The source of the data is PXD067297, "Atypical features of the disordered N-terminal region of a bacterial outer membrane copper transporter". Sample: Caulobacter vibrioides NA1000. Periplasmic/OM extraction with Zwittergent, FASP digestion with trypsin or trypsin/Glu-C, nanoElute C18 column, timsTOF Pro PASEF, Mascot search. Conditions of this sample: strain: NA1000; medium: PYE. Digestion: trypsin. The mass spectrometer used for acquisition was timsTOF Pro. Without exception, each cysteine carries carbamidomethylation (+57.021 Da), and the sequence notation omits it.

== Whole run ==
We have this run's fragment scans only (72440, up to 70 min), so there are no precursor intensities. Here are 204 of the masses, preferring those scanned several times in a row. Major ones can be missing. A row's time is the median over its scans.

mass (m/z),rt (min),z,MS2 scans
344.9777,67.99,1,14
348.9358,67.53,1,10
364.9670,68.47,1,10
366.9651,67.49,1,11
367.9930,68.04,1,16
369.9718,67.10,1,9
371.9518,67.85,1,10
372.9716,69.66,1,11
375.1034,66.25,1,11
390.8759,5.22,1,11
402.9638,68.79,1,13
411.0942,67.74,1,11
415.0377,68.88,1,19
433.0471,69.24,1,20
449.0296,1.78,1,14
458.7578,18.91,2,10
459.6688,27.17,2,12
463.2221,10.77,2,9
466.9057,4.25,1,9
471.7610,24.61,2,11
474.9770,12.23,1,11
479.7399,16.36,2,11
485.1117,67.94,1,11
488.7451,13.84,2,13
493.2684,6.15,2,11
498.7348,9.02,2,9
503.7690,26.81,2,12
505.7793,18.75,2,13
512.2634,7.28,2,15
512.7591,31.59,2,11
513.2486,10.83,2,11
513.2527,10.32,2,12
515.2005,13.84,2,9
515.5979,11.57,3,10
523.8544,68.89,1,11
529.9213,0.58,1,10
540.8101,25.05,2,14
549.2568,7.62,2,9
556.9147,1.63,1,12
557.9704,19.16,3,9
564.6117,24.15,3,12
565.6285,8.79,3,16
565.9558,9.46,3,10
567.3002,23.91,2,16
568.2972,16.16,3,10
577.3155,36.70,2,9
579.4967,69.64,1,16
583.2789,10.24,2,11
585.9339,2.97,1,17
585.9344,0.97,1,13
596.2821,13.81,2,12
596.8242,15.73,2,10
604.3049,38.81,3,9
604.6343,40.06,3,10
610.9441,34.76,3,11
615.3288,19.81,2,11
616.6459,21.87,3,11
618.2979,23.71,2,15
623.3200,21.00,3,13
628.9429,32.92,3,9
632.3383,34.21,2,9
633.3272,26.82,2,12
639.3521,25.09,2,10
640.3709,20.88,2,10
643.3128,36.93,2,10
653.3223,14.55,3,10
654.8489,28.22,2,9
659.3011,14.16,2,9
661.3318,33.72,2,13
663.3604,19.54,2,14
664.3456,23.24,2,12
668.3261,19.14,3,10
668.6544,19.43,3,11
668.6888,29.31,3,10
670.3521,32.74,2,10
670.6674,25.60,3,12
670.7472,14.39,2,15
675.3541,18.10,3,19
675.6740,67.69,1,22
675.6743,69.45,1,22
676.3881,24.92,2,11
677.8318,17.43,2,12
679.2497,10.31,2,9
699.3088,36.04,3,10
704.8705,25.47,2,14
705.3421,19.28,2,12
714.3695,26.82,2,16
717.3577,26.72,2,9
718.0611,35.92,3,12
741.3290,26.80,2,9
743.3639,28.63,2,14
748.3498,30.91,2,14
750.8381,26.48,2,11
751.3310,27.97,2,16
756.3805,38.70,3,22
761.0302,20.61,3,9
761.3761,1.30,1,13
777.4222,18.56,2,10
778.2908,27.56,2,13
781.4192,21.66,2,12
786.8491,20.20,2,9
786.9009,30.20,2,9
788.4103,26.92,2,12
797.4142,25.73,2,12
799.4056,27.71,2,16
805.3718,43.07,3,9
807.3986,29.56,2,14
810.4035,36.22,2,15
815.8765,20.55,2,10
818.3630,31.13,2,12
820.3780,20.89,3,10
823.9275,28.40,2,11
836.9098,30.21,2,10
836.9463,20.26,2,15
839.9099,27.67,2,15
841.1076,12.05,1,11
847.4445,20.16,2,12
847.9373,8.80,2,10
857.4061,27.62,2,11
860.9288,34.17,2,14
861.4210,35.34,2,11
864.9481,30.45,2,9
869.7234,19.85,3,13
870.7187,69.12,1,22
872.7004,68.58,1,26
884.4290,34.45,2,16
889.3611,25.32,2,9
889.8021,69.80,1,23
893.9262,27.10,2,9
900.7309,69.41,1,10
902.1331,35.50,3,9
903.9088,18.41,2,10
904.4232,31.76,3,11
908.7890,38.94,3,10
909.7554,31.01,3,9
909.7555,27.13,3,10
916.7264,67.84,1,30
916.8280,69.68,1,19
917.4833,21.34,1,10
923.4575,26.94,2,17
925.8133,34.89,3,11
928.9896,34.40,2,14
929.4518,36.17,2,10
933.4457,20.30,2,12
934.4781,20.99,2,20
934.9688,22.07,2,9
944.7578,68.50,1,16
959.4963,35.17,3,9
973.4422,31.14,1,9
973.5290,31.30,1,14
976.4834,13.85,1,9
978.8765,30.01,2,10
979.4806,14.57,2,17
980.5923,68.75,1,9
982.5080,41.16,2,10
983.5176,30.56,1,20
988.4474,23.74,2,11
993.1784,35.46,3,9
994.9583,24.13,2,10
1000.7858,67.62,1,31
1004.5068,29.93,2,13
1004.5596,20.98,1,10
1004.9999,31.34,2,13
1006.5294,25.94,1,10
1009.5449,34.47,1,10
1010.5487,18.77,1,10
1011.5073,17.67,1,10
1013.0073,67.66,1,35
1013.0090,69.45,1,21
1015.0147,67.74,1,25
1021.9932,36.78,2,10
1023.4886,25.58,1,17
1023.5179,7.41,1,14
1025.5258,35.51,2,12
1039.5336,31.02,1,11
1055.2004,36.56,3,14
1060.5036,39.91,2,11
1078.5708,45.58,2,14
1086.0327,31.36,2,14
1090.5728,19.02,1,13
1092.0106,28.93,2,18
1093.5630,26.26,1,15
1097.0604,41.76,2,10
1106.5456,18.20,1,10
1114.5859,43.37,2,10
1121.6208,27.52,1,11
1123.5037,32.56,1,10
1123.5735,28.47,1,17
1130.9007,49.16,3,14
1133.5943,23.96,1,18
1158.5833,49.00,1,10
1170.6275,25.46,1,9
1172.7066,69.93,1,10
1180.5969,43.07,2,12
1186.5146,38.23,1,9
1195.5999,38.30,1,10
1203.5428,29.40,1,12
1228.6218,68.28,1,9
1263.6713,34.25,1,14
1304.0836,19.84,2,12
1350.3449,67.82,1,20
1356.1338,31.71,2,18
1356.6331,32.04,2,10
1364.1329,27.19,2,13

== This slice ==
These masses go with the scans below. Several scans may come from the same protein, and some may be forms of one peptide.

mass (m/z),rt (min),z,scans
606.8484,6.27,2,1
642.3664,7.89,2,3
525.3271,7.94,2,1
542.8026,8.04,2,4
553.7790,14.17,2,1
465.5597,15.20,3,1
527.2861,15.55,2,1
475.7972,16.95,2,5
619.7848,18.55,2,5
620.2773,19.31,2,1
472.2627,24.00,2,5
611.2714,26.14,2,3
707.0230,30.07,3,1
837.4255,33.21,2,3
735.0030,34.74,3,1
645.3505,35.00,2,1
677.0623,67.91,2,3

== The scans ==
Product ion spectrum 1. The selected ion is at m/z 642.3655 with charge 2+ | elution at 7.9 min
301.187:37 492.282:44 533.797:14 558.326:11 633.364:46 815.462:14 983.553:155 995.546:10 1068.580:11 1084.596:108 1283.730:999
Interpreted peaks: 558.326 is y6+, 815.462 is y8+, 983.553 is y10+, 492.282 is y10++, 1084.596 is y11+, 301.187 is b3+, 995.546 is b10+, 533.797 is b11++, 633.364 is precursor-H2O++, 1283.730 is precursor+
Hits:
1. AKTPAEKPATAAK (99%)
Source protein: ATP synthase subunit beta (atpD, Q9A2V9)

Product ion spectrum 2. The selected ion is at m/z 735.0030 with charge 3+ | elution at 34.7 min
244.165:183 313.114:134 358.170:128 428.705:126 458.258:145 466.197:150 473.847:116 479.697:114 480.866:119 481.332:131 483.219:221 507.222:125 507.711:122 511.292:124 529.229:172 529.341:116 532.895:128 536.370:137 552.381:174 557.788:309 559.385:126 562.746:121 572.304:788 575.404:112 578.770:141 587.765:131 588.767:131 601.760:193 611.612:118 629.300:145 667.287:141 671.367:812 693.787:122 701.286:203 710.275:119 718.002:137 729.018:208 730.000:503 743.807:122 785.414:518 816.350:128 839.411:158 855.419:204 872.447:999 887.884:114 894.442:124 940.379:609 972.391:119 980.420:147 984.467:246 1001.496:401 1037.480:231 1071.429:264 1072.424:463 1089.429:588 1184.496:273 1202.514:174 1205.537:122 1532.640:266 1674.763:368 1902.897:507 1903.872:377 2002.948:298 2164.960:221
Interpreted peaks: 244.165 is y2+, 458.258 is y4+, 572.304 is y5+, 671.367 is y6+, 785.414 is y7+, 872.447 is y8+, 1001.496 is y9+, 557.788 is y10++, 1674.763 is y14+, 894.442 is y15++, 1902.897 is y16+, 1037.480 is y18++, 529.229 is b5+, 479.697 is b8++, 1089.429 is b9+, 1202.514 is b10+, 601.760 is b10++, 1532.640 is b13+, 816.350 is b14++, 980.420 is b17++, 855.419 is y8-NH3+, 984.467 is y9-NH3+, 940.379 is b8-H2O+, 1071.429 is b9-H2O+, 1184.496 is b10-H2O+, 701.286 is b12-NH3++
Hits:
1. EGNDLYHEMIESNVNVDPK (99%)
Source protein: ATP synthase subunit beta (atpD, Q9A2V9)

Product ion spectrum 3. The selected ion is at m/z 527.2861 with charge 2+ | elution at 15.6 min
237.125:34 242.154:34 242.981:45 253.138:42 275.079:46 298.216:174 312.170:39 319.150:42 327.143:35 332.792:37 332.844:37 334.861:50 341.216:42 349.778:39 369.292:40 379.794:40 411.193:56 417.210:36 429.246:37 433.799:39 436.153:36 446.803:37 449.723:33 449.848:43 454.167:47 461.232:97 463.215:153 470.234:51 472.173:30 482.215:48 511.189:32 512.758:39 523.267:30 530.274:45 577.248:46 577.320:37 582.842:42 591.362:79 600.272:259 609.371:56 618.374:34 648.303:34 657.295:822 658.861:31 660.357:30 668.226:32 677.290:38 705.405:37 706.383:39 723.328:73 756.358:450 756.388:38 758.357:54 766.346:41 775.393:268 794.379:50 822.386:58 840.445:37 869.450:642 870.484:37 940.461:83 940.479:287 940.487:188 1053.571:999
Interpreted peaks: 463.215 is y5+, 600.272 is y6+, 657.295 is y7+, 756.358 is y8+, 869.450 is y9+, 940.487 is y10+, 298.216 is b3+, 591.362 is b6+, 706.383 is b7+, 417.210 is b9-NH3++, 1053.571 is precursor+, 341.216 is int ALVG
Hits:
1. IALVGHN[Deamidated]GSGK (25%)
Source protein: ABC-type polysaccharide/polyol phosphate transport system, ATPase component (CCNA_00670, A0A0H3C5B4), if the peptide is right

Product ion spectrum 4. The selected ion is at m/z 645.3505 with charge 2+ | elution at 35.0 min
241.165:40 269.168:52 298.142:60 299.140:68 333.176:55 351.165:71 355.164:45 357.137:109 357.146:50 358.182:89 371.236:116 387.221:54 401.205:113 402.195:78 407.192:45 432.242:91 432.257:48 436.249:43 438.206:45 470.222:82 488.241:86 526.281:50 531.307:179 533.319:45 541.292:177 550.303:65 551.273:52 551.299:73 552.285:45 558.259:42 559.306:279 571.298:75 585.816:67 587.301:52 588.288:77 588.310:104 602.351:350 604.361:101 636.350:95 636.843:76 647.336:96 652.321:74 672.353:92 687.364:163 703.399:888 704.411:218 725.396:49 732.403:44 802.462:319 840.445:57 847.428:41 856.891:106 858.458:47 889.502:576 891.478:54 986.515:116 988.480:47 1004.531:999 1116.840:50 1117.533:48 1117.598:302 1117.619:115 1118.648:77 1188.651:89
Interpreted peaks: 333.176 is y3+, 432.242 is y4+, 531.307 is y5+, 602.351 is y6+, 703.399 is y7+, 802.462 is y8+, 889.502 is y9+, 1004.531 is y10+, 1117.619 is y11+, 559.306 is y11++, 1188.651 is y12+, 401.205 is b4+, 488.241 is b5+, 587.301 is b6+, 858.458 is b9+, 436.249 is y9-H2O++, 986.515 is y10-H2O+, 550.303 is y11-H2O++, 585.816 is y12-H2O++, 470.222 is b5-H2O+, 840.445 is b9-H2O+, 636.350 is precursor-H2O++, 636.843 is precursor-NH3++
Hits:
1. TALDSVTAVVDAK (99%)
Source protein: Low-affinity zinc transport protein (CCNA_00323, A0A0H3C3B1)

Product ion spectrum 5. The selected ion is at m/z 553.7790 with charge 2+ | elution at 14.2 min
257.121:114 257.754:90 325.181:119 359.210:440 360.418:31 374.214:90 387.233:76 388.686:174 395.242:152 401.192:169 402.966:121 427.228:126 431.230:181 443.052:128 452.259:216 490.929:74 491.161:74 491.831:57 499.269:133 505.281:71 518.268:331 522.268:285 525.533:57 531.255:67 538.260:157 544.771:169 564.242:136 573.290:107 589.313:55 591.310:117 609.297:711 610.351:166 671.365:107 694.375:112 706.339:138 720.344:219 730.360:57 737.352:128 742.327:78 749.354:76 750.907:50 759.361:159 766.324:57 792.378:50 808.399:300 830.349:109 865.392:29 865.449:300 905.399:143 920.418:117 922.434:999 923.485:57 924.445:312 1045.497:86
Interpreted peaks: 359.210 is y3+, 522.268 is y4+, 609.297 is y5+, 737.352 is y6+, 808.399 is y7+, 922.434 is y9+, 518.268 is y10++, 720.344 is y6-NH3+, 905.399 is y9-NH3+, 730.360 is b8-H2O+, 544.771 is precursor-H2O++
Hits:
1. ALGGAQSYPSR (99%)
Source protein: Pyruvate dehydrogenase E1 component (CCNA_01263, A0A0H3C7Q0)

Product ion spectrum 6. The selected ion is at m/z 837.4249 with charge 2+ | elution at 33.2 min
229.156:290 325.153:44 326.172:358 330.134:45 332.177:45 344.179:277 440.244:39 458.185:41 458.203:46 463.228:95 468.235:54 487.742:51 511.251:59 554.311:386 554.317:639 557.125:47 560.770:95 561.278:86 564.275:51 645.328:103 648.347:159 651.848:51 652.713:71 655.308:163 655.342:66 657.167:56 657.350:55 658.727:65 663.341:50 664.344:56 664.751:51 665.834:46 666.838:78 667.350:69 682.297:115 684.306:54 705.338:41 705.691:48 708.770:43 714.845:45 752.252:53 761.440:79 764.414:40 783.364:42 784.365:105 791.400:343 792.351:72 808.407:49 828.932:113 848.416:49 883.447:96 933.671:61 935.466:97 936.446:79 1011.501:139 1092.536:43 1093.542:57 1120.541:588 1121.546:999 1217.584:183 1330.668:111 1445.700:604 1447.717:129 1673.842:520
Interpreted peaks: 229.156 is y2+, 344.179 is y3+, 554.317 is y5+, 883.447 is y9+, 1011.501 is y10+, 463.228 is b4+, 564.275 is b5+, 663.341 is b6+, 791.400 is b7+, 848.416 is b8+, 935.466 is b9+, 468.235 is b9++, 1120.541 is b11+, 560.770 is b11++, 1217.584 is b12+, 1330.668 is b13+, 665.834 is b13++, 1445.700 is b14+, 326.172 is y3-H2O+, 808.407 is y8-H2O+, 1093.542 is y11-NH3+, 645.328 is b6-H2O+, 487.742 is b10-H2O++, 714.845 is b14-NH3++, 1092.536 is a11+, 1673.842 is precursor+
Hits:
1. HEPVTVQGSGQPLDPL (99%)
Source protein: Lipoprotein (CCNA_02597, A0A0H3C9H7)

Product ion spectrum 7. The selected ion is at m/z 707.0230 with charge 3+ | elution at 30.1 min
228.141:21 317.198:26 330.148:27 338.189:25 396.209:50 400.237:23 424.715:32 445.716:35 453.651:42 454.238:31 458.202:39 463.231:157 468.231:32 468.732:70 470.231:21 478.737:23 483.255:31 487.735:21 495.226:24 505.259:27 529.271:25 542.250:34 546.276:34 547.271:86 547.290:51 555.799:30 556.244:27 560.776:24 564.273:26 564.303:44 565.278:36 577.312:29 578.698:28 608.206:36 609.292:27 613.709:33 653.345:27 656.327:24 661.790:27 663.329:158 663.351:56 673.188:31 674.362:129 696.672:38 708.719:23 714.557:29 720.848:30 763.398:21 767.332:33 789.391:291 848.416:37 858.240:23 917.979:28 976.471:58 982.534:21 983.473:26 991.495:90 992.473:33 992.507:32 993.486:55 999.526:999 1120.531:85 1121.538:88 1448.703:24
Against scan 6, the neutral mass is about 445.21 Da heavier. The peaks in common include scan 6's b4+, b5+, b6+, b8+, b9++, b11+ and b11++. Moved by the same mass: scan 6's y2+ to 674.362 (y6+ here), y3+ to 789.391 (y7+ here), y5+ to 999.526 (y9+ here).
Interpreted peaks: 317.198 is y3+, 577.312 is y5+, 674.362 is y6+, 789.391 is y7+, 999.526 is y9+, 564.303 is y10++, 991.495 is y19++, 463.231 is b4+, 564.273 is b5+, 663.351 is b6+, 396.209 is b7++, 848.416 is b8+, 424.715 is b8++, 468.231 is b9++, 992.473 is b10+, 1120.531 is b11+, 560.776 is b11++, 609.292 is b12++, 656.327 is y13-NH3++, 917.979 is y18-H2O++, 546.276 is b5-H2O+, 487.735 is b10-H2O++, 1121.538 is b11+ isotope
Hits:
1. HEPVTVQGSGQPLDPLM[Oxidation]AAR (99%)
Source protein: Lipoprotein (CCNA_02597, A0A0H3C9H7)

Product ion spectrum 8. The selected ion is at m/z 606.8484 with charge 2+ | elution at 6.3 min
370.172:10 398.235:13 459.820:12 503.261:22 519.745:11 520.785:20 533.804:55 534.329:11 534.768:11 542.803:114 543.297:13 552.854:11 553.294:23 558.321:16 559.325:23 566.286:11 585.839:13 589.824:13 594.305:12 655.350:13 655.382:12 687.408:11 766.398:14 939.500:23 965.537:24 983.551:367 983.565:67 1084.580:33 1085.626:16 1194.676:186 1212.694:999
Against scan 1, the neutral mass is about 71.03 Da lighter. The peaks in common include that scan's y6+, y10+ and y11+.
Interpreted peaks: 558.321 is y6+, 983.551 is y10+, 1084.580 is y11+, 542.803 is y11++, 398.235 is b4+, 655.382 is b6+, 533.804 is b11++, 965.537 is y10-H2O+, 1212.694 is precursor+
Hits:
1. KTPAEKPATAAK (75%)
Source protein: ATP synthase subunit beta (atpD, Q9A2V9), if the peptide is right

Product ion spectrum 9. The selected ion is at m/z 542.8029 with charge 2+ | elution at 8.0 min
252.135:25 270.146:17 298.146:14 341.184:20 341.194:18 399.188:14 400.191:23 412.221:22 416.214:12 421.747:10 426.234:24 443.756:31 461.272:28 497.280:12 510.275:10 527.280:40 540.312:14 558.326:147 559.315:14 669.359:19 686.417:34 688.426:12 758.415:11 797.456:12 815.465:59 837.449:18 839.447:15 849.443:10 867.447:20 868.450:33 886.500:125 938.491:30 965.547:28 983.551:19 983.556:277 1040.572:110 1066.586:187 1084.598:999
Compared with scan 1, this peptide measures about 199.13 Da lighter. The peaks in common include that scan's y6+, y8+ and y10+.
Interpreted peaks: 461.272 is y5+, 558.326 is y6+, 686.417 is y7+, 815.465 is y8+, 886.500 is y9+, 443.756 is y9++, 983.551 is y10+, 270.146 is b3+, 399.188 is b4+, 527.280 is b5+, 867.447 is b9+, 938.491 is b10+, 540.312 is y6-H2O+, 797.456 is y8-H2O+, 965.547 is y10-H2O+, 252.135 is b3-H2O+, 849.443 is b9-H2O+, 1084.598 is precursor+, 341.184 is int PATA, 412.221 is int PATAA, 426.234 is int PAEK
Hits:
1. TPAEKPATAAK (99%)
Source protein: ATP synthase subunit beta (atpD, Q9A2V9)

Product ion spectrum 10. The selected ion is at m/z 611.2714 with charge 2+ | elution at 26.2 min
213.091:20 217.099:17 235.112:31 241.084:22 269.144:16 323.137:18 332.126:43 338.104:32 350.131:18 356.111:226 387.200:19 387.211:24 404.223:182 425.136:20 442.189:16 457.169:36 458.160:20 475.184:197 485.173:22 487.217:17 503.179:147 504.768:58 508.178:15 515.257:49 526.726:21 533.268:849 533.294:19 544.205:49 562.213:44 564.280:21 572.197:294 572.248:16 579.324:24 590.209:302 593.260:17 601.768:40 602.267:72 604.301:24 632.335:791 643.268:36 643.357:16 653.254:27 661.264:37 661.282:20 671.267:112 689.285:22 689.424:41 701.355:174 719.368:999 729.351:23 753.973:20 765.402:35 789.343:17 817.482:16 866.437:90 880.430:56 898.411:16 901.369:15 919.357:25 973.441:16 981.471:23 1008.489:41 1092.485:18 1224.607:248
Interpreted peaks: 404.223 is y3+, 533.268 is y4+, 632.335 is y5+, 719.368 is y6+, 866.437 is y7+, 981.471 is y8+, 241.084 is b2+, 356.111 is b3+, 503.179 is b4+, 590.209 is b5+, 689.285 is b6+, 919.357 is b8+, 387.200 is y3-NH3+, 515.257 is y4-H2O+, 701.355 is y6-H2O+, 1092.485 is y9-H2O+, 338.104 is b3-H2O+, 485.173 is b4-H2O+, 572.197 is b5-H2O+, 671.267 is b6-H2O+, 901.369 is b8-H2O+, 213.091 is a2+, 475.184 is a4+, 562.213 is a5+, 661.282 is a6+, 602.267 is precursor-H2O++
Hits:
1. [Gln->pyro-Glu]-QEDFSVETQR (99%)
Source protein: Lipoprotein (CCNA_02597, A0A0H3C9H7)

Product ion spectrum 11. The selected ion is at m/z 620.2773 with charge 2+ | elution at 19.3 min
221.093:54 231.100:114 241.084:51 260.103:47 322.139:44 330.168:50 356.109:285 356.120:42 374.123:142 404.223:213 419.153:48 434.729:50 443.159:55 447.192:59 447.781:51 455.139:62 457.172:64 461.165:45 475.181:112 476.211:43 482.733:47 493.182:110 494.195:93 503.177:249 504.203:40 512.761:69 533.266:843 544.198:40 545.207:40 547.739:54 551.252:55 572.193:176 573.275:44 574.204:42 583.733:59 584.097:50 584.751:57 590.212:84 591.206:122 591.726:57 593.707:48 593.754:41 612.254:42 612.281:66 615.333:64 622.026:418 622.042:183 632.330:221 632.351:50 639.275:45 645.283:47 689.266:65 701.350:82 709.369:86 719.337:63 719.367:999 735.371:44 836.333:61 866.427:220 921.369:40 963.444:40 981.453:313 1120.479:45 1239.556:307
Against scan 10, this peptide measures about 18.01 Da heavier. Recurring here: that scan's y3+, y4+, y5+, y6+, y7+ and y8+. Shifted by that mass: that scan's b3+ to 374.123.
Interpreted peaks: 404.223 is y3+, 533.266 is y4+, 632.330 is y5+, 719.367 is y6+, 866.427 is y7+, 981.453 is y8+, 374.123 is b3+, 836.333 is b7+, 701.350 is y6-H2O+, 963.444 is y8-H2O+, 241.084 is b2-H2O+, 356.109 is b3-H2O+, 503.177 is b4-H2O+, 590.212 is b5-H2O+, 689.266 is b6-H2O+, 231.100 is a2+
Hits:
1. Q[Deamidated]EDFSVETQR (98%)
Source protein: Lipoprotein (CCNA_02597, A0A0H3C9H7)

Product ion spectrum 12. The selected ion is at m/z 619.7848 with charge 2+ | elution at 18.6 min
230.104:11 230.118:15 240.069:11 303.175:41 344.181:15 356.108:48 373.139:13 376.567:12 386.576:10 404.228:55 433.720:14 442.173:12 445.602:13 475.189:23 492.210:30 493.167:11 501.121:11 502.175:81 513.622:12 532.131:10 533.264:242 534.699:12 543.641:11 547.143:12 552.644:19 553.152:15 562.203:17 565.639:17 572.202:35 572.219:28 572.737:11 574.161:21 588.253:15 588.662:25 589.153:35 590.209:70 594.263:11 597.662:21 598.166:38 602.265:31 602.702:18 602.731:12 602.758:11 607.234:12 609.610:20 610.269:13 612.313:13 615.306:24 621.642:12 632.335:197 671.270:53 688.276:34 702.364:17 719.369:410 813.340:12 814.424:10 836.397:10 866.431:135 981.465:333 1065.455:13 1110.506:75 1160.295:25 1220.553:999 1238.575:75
Relative to scan 11, the neutral mass is about 0.98 Da lighter. The peaks in common include scan 11's y3+, y4+, y5+, y6+, y7+ and y8+. Shifted by that mass: scan 11's b3+ to 373.139.
Interpreted peaks: 303.175 is y2+, 404.228 is y3+, 533.264 is y4+, 632.335 is y5+, 719.369 is y6+, 866.431 is y7+, 433.720 is y7++, 981.465 is y8+, 1110.506 is y9+, 373.139 is b3+, 607.234 is b5+, 615.306 is y5-NH3+, 356.108 is b3-NH3+, 590.209 is b5-NH3+, 230.118 is a2+
Hits:
1. QEDFSVETQR (99%)
Source protein: Lipoprotein (CCNA_02597, A0A0H3C9H7)

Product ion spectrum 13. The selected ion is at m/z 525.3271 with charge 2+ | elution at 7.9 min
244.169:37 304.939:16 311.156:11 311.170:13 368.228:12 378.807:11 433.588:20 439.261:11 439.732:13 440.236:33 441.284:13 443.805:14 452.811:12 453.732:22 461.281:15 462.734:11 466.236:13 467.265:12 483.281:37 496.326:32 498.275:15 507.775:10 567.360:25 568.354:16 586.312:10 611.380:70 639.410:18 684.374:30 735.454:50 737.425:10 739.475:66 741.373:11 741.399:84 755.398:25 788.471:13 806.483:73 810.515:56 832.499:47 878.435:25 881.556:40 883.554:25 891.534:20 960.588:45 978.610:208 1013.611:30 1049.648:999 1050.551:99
Interpreted peaks: 244.169 is y2+, 611.380 is y6+, 739.475 is y7+, 810.515 is y8+, 881.556 is y9+, 441.284 is y9++, 978.610 is y10+, 311.170 is b4+, 439.261 is b5+, 567.360 is b6+, 735.454 is b8+, 368.228 is b8++, 806.483 is b9+, 788.471 is b9-H2O+, 1049.648 is precursor+
Hits:
1. APAAKKPAAPK (99%)
Source protein: ATP synthase subunit beta (atpD, Q9A2V9)
Further peaks fit a co-eluting peptide: ATHGVSVSHR/2 at m/z 525.77, with 466.236 is b5+, 498.275 is y4+, 684.374 is y6+, 741.399 is y7+

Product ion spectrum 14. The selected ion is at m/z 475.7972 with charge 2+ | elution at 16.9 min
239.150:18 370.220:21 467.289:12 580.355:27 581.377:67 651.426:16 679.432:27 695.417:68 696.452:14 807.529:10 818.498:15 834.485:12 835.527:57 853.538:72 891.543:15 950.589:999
Interpreted peaks: 581.377 is y5+, 695.417 is y6+, 370.220 is b3+, 580.355 is b5+, 679.432 is b6+, 835.527 is b7+, 239.150 is b2-NH3+, 818.498 is b7-NH3+, 651.426 is a6+, 807.529 is a7+, 467.289 is precursor-NH3++, 950.589 is precursor+
Hits:
1. VRNPLVRP (99%)
Source protein: Lipoprotein (CCNA_02597, A0A0H3C9H7)

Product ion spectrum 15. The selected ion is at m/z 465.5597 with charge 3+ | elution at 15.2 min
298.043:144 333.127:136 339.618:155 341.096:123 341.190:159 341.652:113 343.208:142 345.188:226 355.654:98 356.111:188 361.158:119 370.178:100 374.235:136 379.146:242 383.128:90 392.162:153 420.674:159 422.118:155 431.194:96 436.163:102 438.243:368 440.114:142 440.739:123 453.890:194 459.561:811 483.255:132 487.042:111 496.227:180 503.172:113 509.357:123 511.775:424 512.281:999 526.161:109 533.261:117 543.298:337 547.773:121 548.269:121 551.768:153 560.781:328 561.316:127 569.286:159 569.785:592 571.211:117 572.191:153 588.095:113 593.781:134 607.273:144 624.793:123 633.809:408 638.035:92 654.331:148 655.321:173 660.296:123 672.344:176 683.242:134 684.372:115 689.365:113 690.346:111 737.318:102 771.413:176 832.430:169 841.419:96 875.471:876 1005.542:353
Against scan 12, this peptide measures about 156.10 Da heavier. Shifted by that mass, divided by the ion's charge: that scan's y4+ to 689.365 (y5+ here), y6+ to 875.471 (y7+ here), y7++ to 511.775 (y8++ here).
Interpreted peaks: 689.365 is y5+, 345.188 is y5++, 875.471 is y7+, 438.243 is y7++, 511.775 is y8++, 569.286 is y9++, 633.809 is y10++, 543.298 is y4-NH3+, 672.344 is y5-NH3+, 771.413 is y6-NH3+, 560.781 is y9-NH3++, 624.793 is y10-H2O++, 356.111 is b3-NH3+, 503.172 is b4-NH3+, 459.561 is precursor-H2O+++
Hits:
1. QEDFSVETQRR (99%)
Source protein: Lipoprotein (CCNA_02597, A0A0H3C9H7)

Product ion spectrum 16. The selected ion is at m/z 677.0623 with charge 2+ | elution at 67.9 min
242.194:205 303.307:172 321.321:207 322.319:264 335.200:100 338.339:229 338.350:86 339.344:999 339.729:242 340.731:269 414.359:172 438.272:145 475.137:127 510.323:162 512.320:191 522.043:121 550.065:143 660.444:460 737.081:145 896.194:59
Interpreted peaks: no assignments
Hits: not identified

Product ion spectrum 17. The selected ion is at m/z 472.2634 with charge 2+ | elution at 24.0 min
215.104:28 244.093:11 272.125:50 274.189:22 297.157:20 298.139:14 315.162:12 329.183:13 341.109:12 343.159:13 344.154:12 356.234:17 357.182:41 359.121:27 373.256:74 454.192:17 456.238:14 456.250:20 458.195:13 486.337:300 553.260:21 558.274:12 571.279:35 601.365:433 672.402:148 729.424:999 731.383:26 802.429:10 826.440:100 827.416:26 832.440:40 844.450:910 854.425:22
Interpreted peaks: 274.189 is y2+, 373.256 is y3+, 486.337 is y4+, 601.365 is y5+, 672.402 is y6+, 729.424 is y7+, 844.450 is y8+, 215.104 is b2+, 272.125 is b3+, 343.159 is b4+, 458.195 is b5+, 571.279 is b6+, 356.234 is y3-NH3+, 826.440 is y8-H2O+, 827.416 is y8-NH3+, 553.260 is b6-H2O+, 244.093 is int DGA, 359.121 is int DGAD
Hits:
1. VDGADLVVR (99%)
Source protein: Lipoprotein (CCNA_02597, A0A0H3C9H7)

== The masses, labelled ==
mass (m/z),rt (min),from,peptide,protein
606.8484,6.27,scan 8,KTPAEKPATAAK (uncertain),"atpD, if the peptide is right"
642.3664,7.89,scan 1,AKTPAEKPATAAK,atpD
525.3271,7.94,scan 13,APAAKKPAAPK,atpD
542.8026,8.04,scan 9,TPAEKPATAAK,atpD
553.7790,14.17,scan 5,ALGGAQSYPSR,Pyruvate dehydrogenase E1 component (A0A0H3C7Q0)
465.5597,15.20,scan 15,QEDFSVETQRR,Lipoprotein (A0A0H3C9H7)
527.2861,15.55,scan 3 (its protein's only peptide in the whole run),IALVGHN[Deamidated]GSGK (only a guess),"ABC-type polysaccharide/polyol phosphate transport system, ATPase component (A0A0H3C5B4), if the peptide is right (rests on one peptide)"
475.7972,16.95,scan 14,VRNPLVRP,Lipoprotein (A0A0H3C9H7)
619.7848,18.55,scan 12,QEDFSVETQR,Lipoprotein (A0A0H3C9H7)
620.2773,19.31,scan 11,Q[Deamidated]EDFSVETQR,Lipoprotein (A0A0H3C9H7)
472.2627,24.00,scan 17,VDGADLVVR,Lipoprotein (A0A0H3C9H7)
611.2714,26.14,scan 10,[Gln->pyro-Glu]-QEDFSVETQR,Lipoprotein (A0A0H3C9H7)
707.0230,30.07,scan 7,HEPVTVQGSGQPLDPLM[Oxidation]AAR,Lipoprotein (A0A0H3C9H7)
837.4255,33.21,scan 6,HEPVTVQGSGQPLDPL,Lipoprotein (A0A0H3C9H7)
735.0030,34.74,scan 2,EGNDLYHEMIESNVNVDPK,atpD
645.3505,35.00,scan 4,TALDSVTAVVDAK,Low-affinity zinc transport protein (A0A0H3C3B1)
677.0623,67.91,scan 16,unassigned,-

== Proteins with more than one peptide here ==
- Scans 1, 2, 9 and 13: 4 peptides of ATP synthase subunit beta (atpD, Q9A2V9). These scans cover residues 2-14, 38-48 and 248-266 of its 539 residues. Scan 8 may belong here too.
- Scans 6, 7, 10, 11, 12, 14, 15 and 17: 6 peptides of Lipoprotein (CCNA_02597, A0A0H3C9H7). These scans cover residues 29-57, 66-76 and 119-126 of its 126 residues.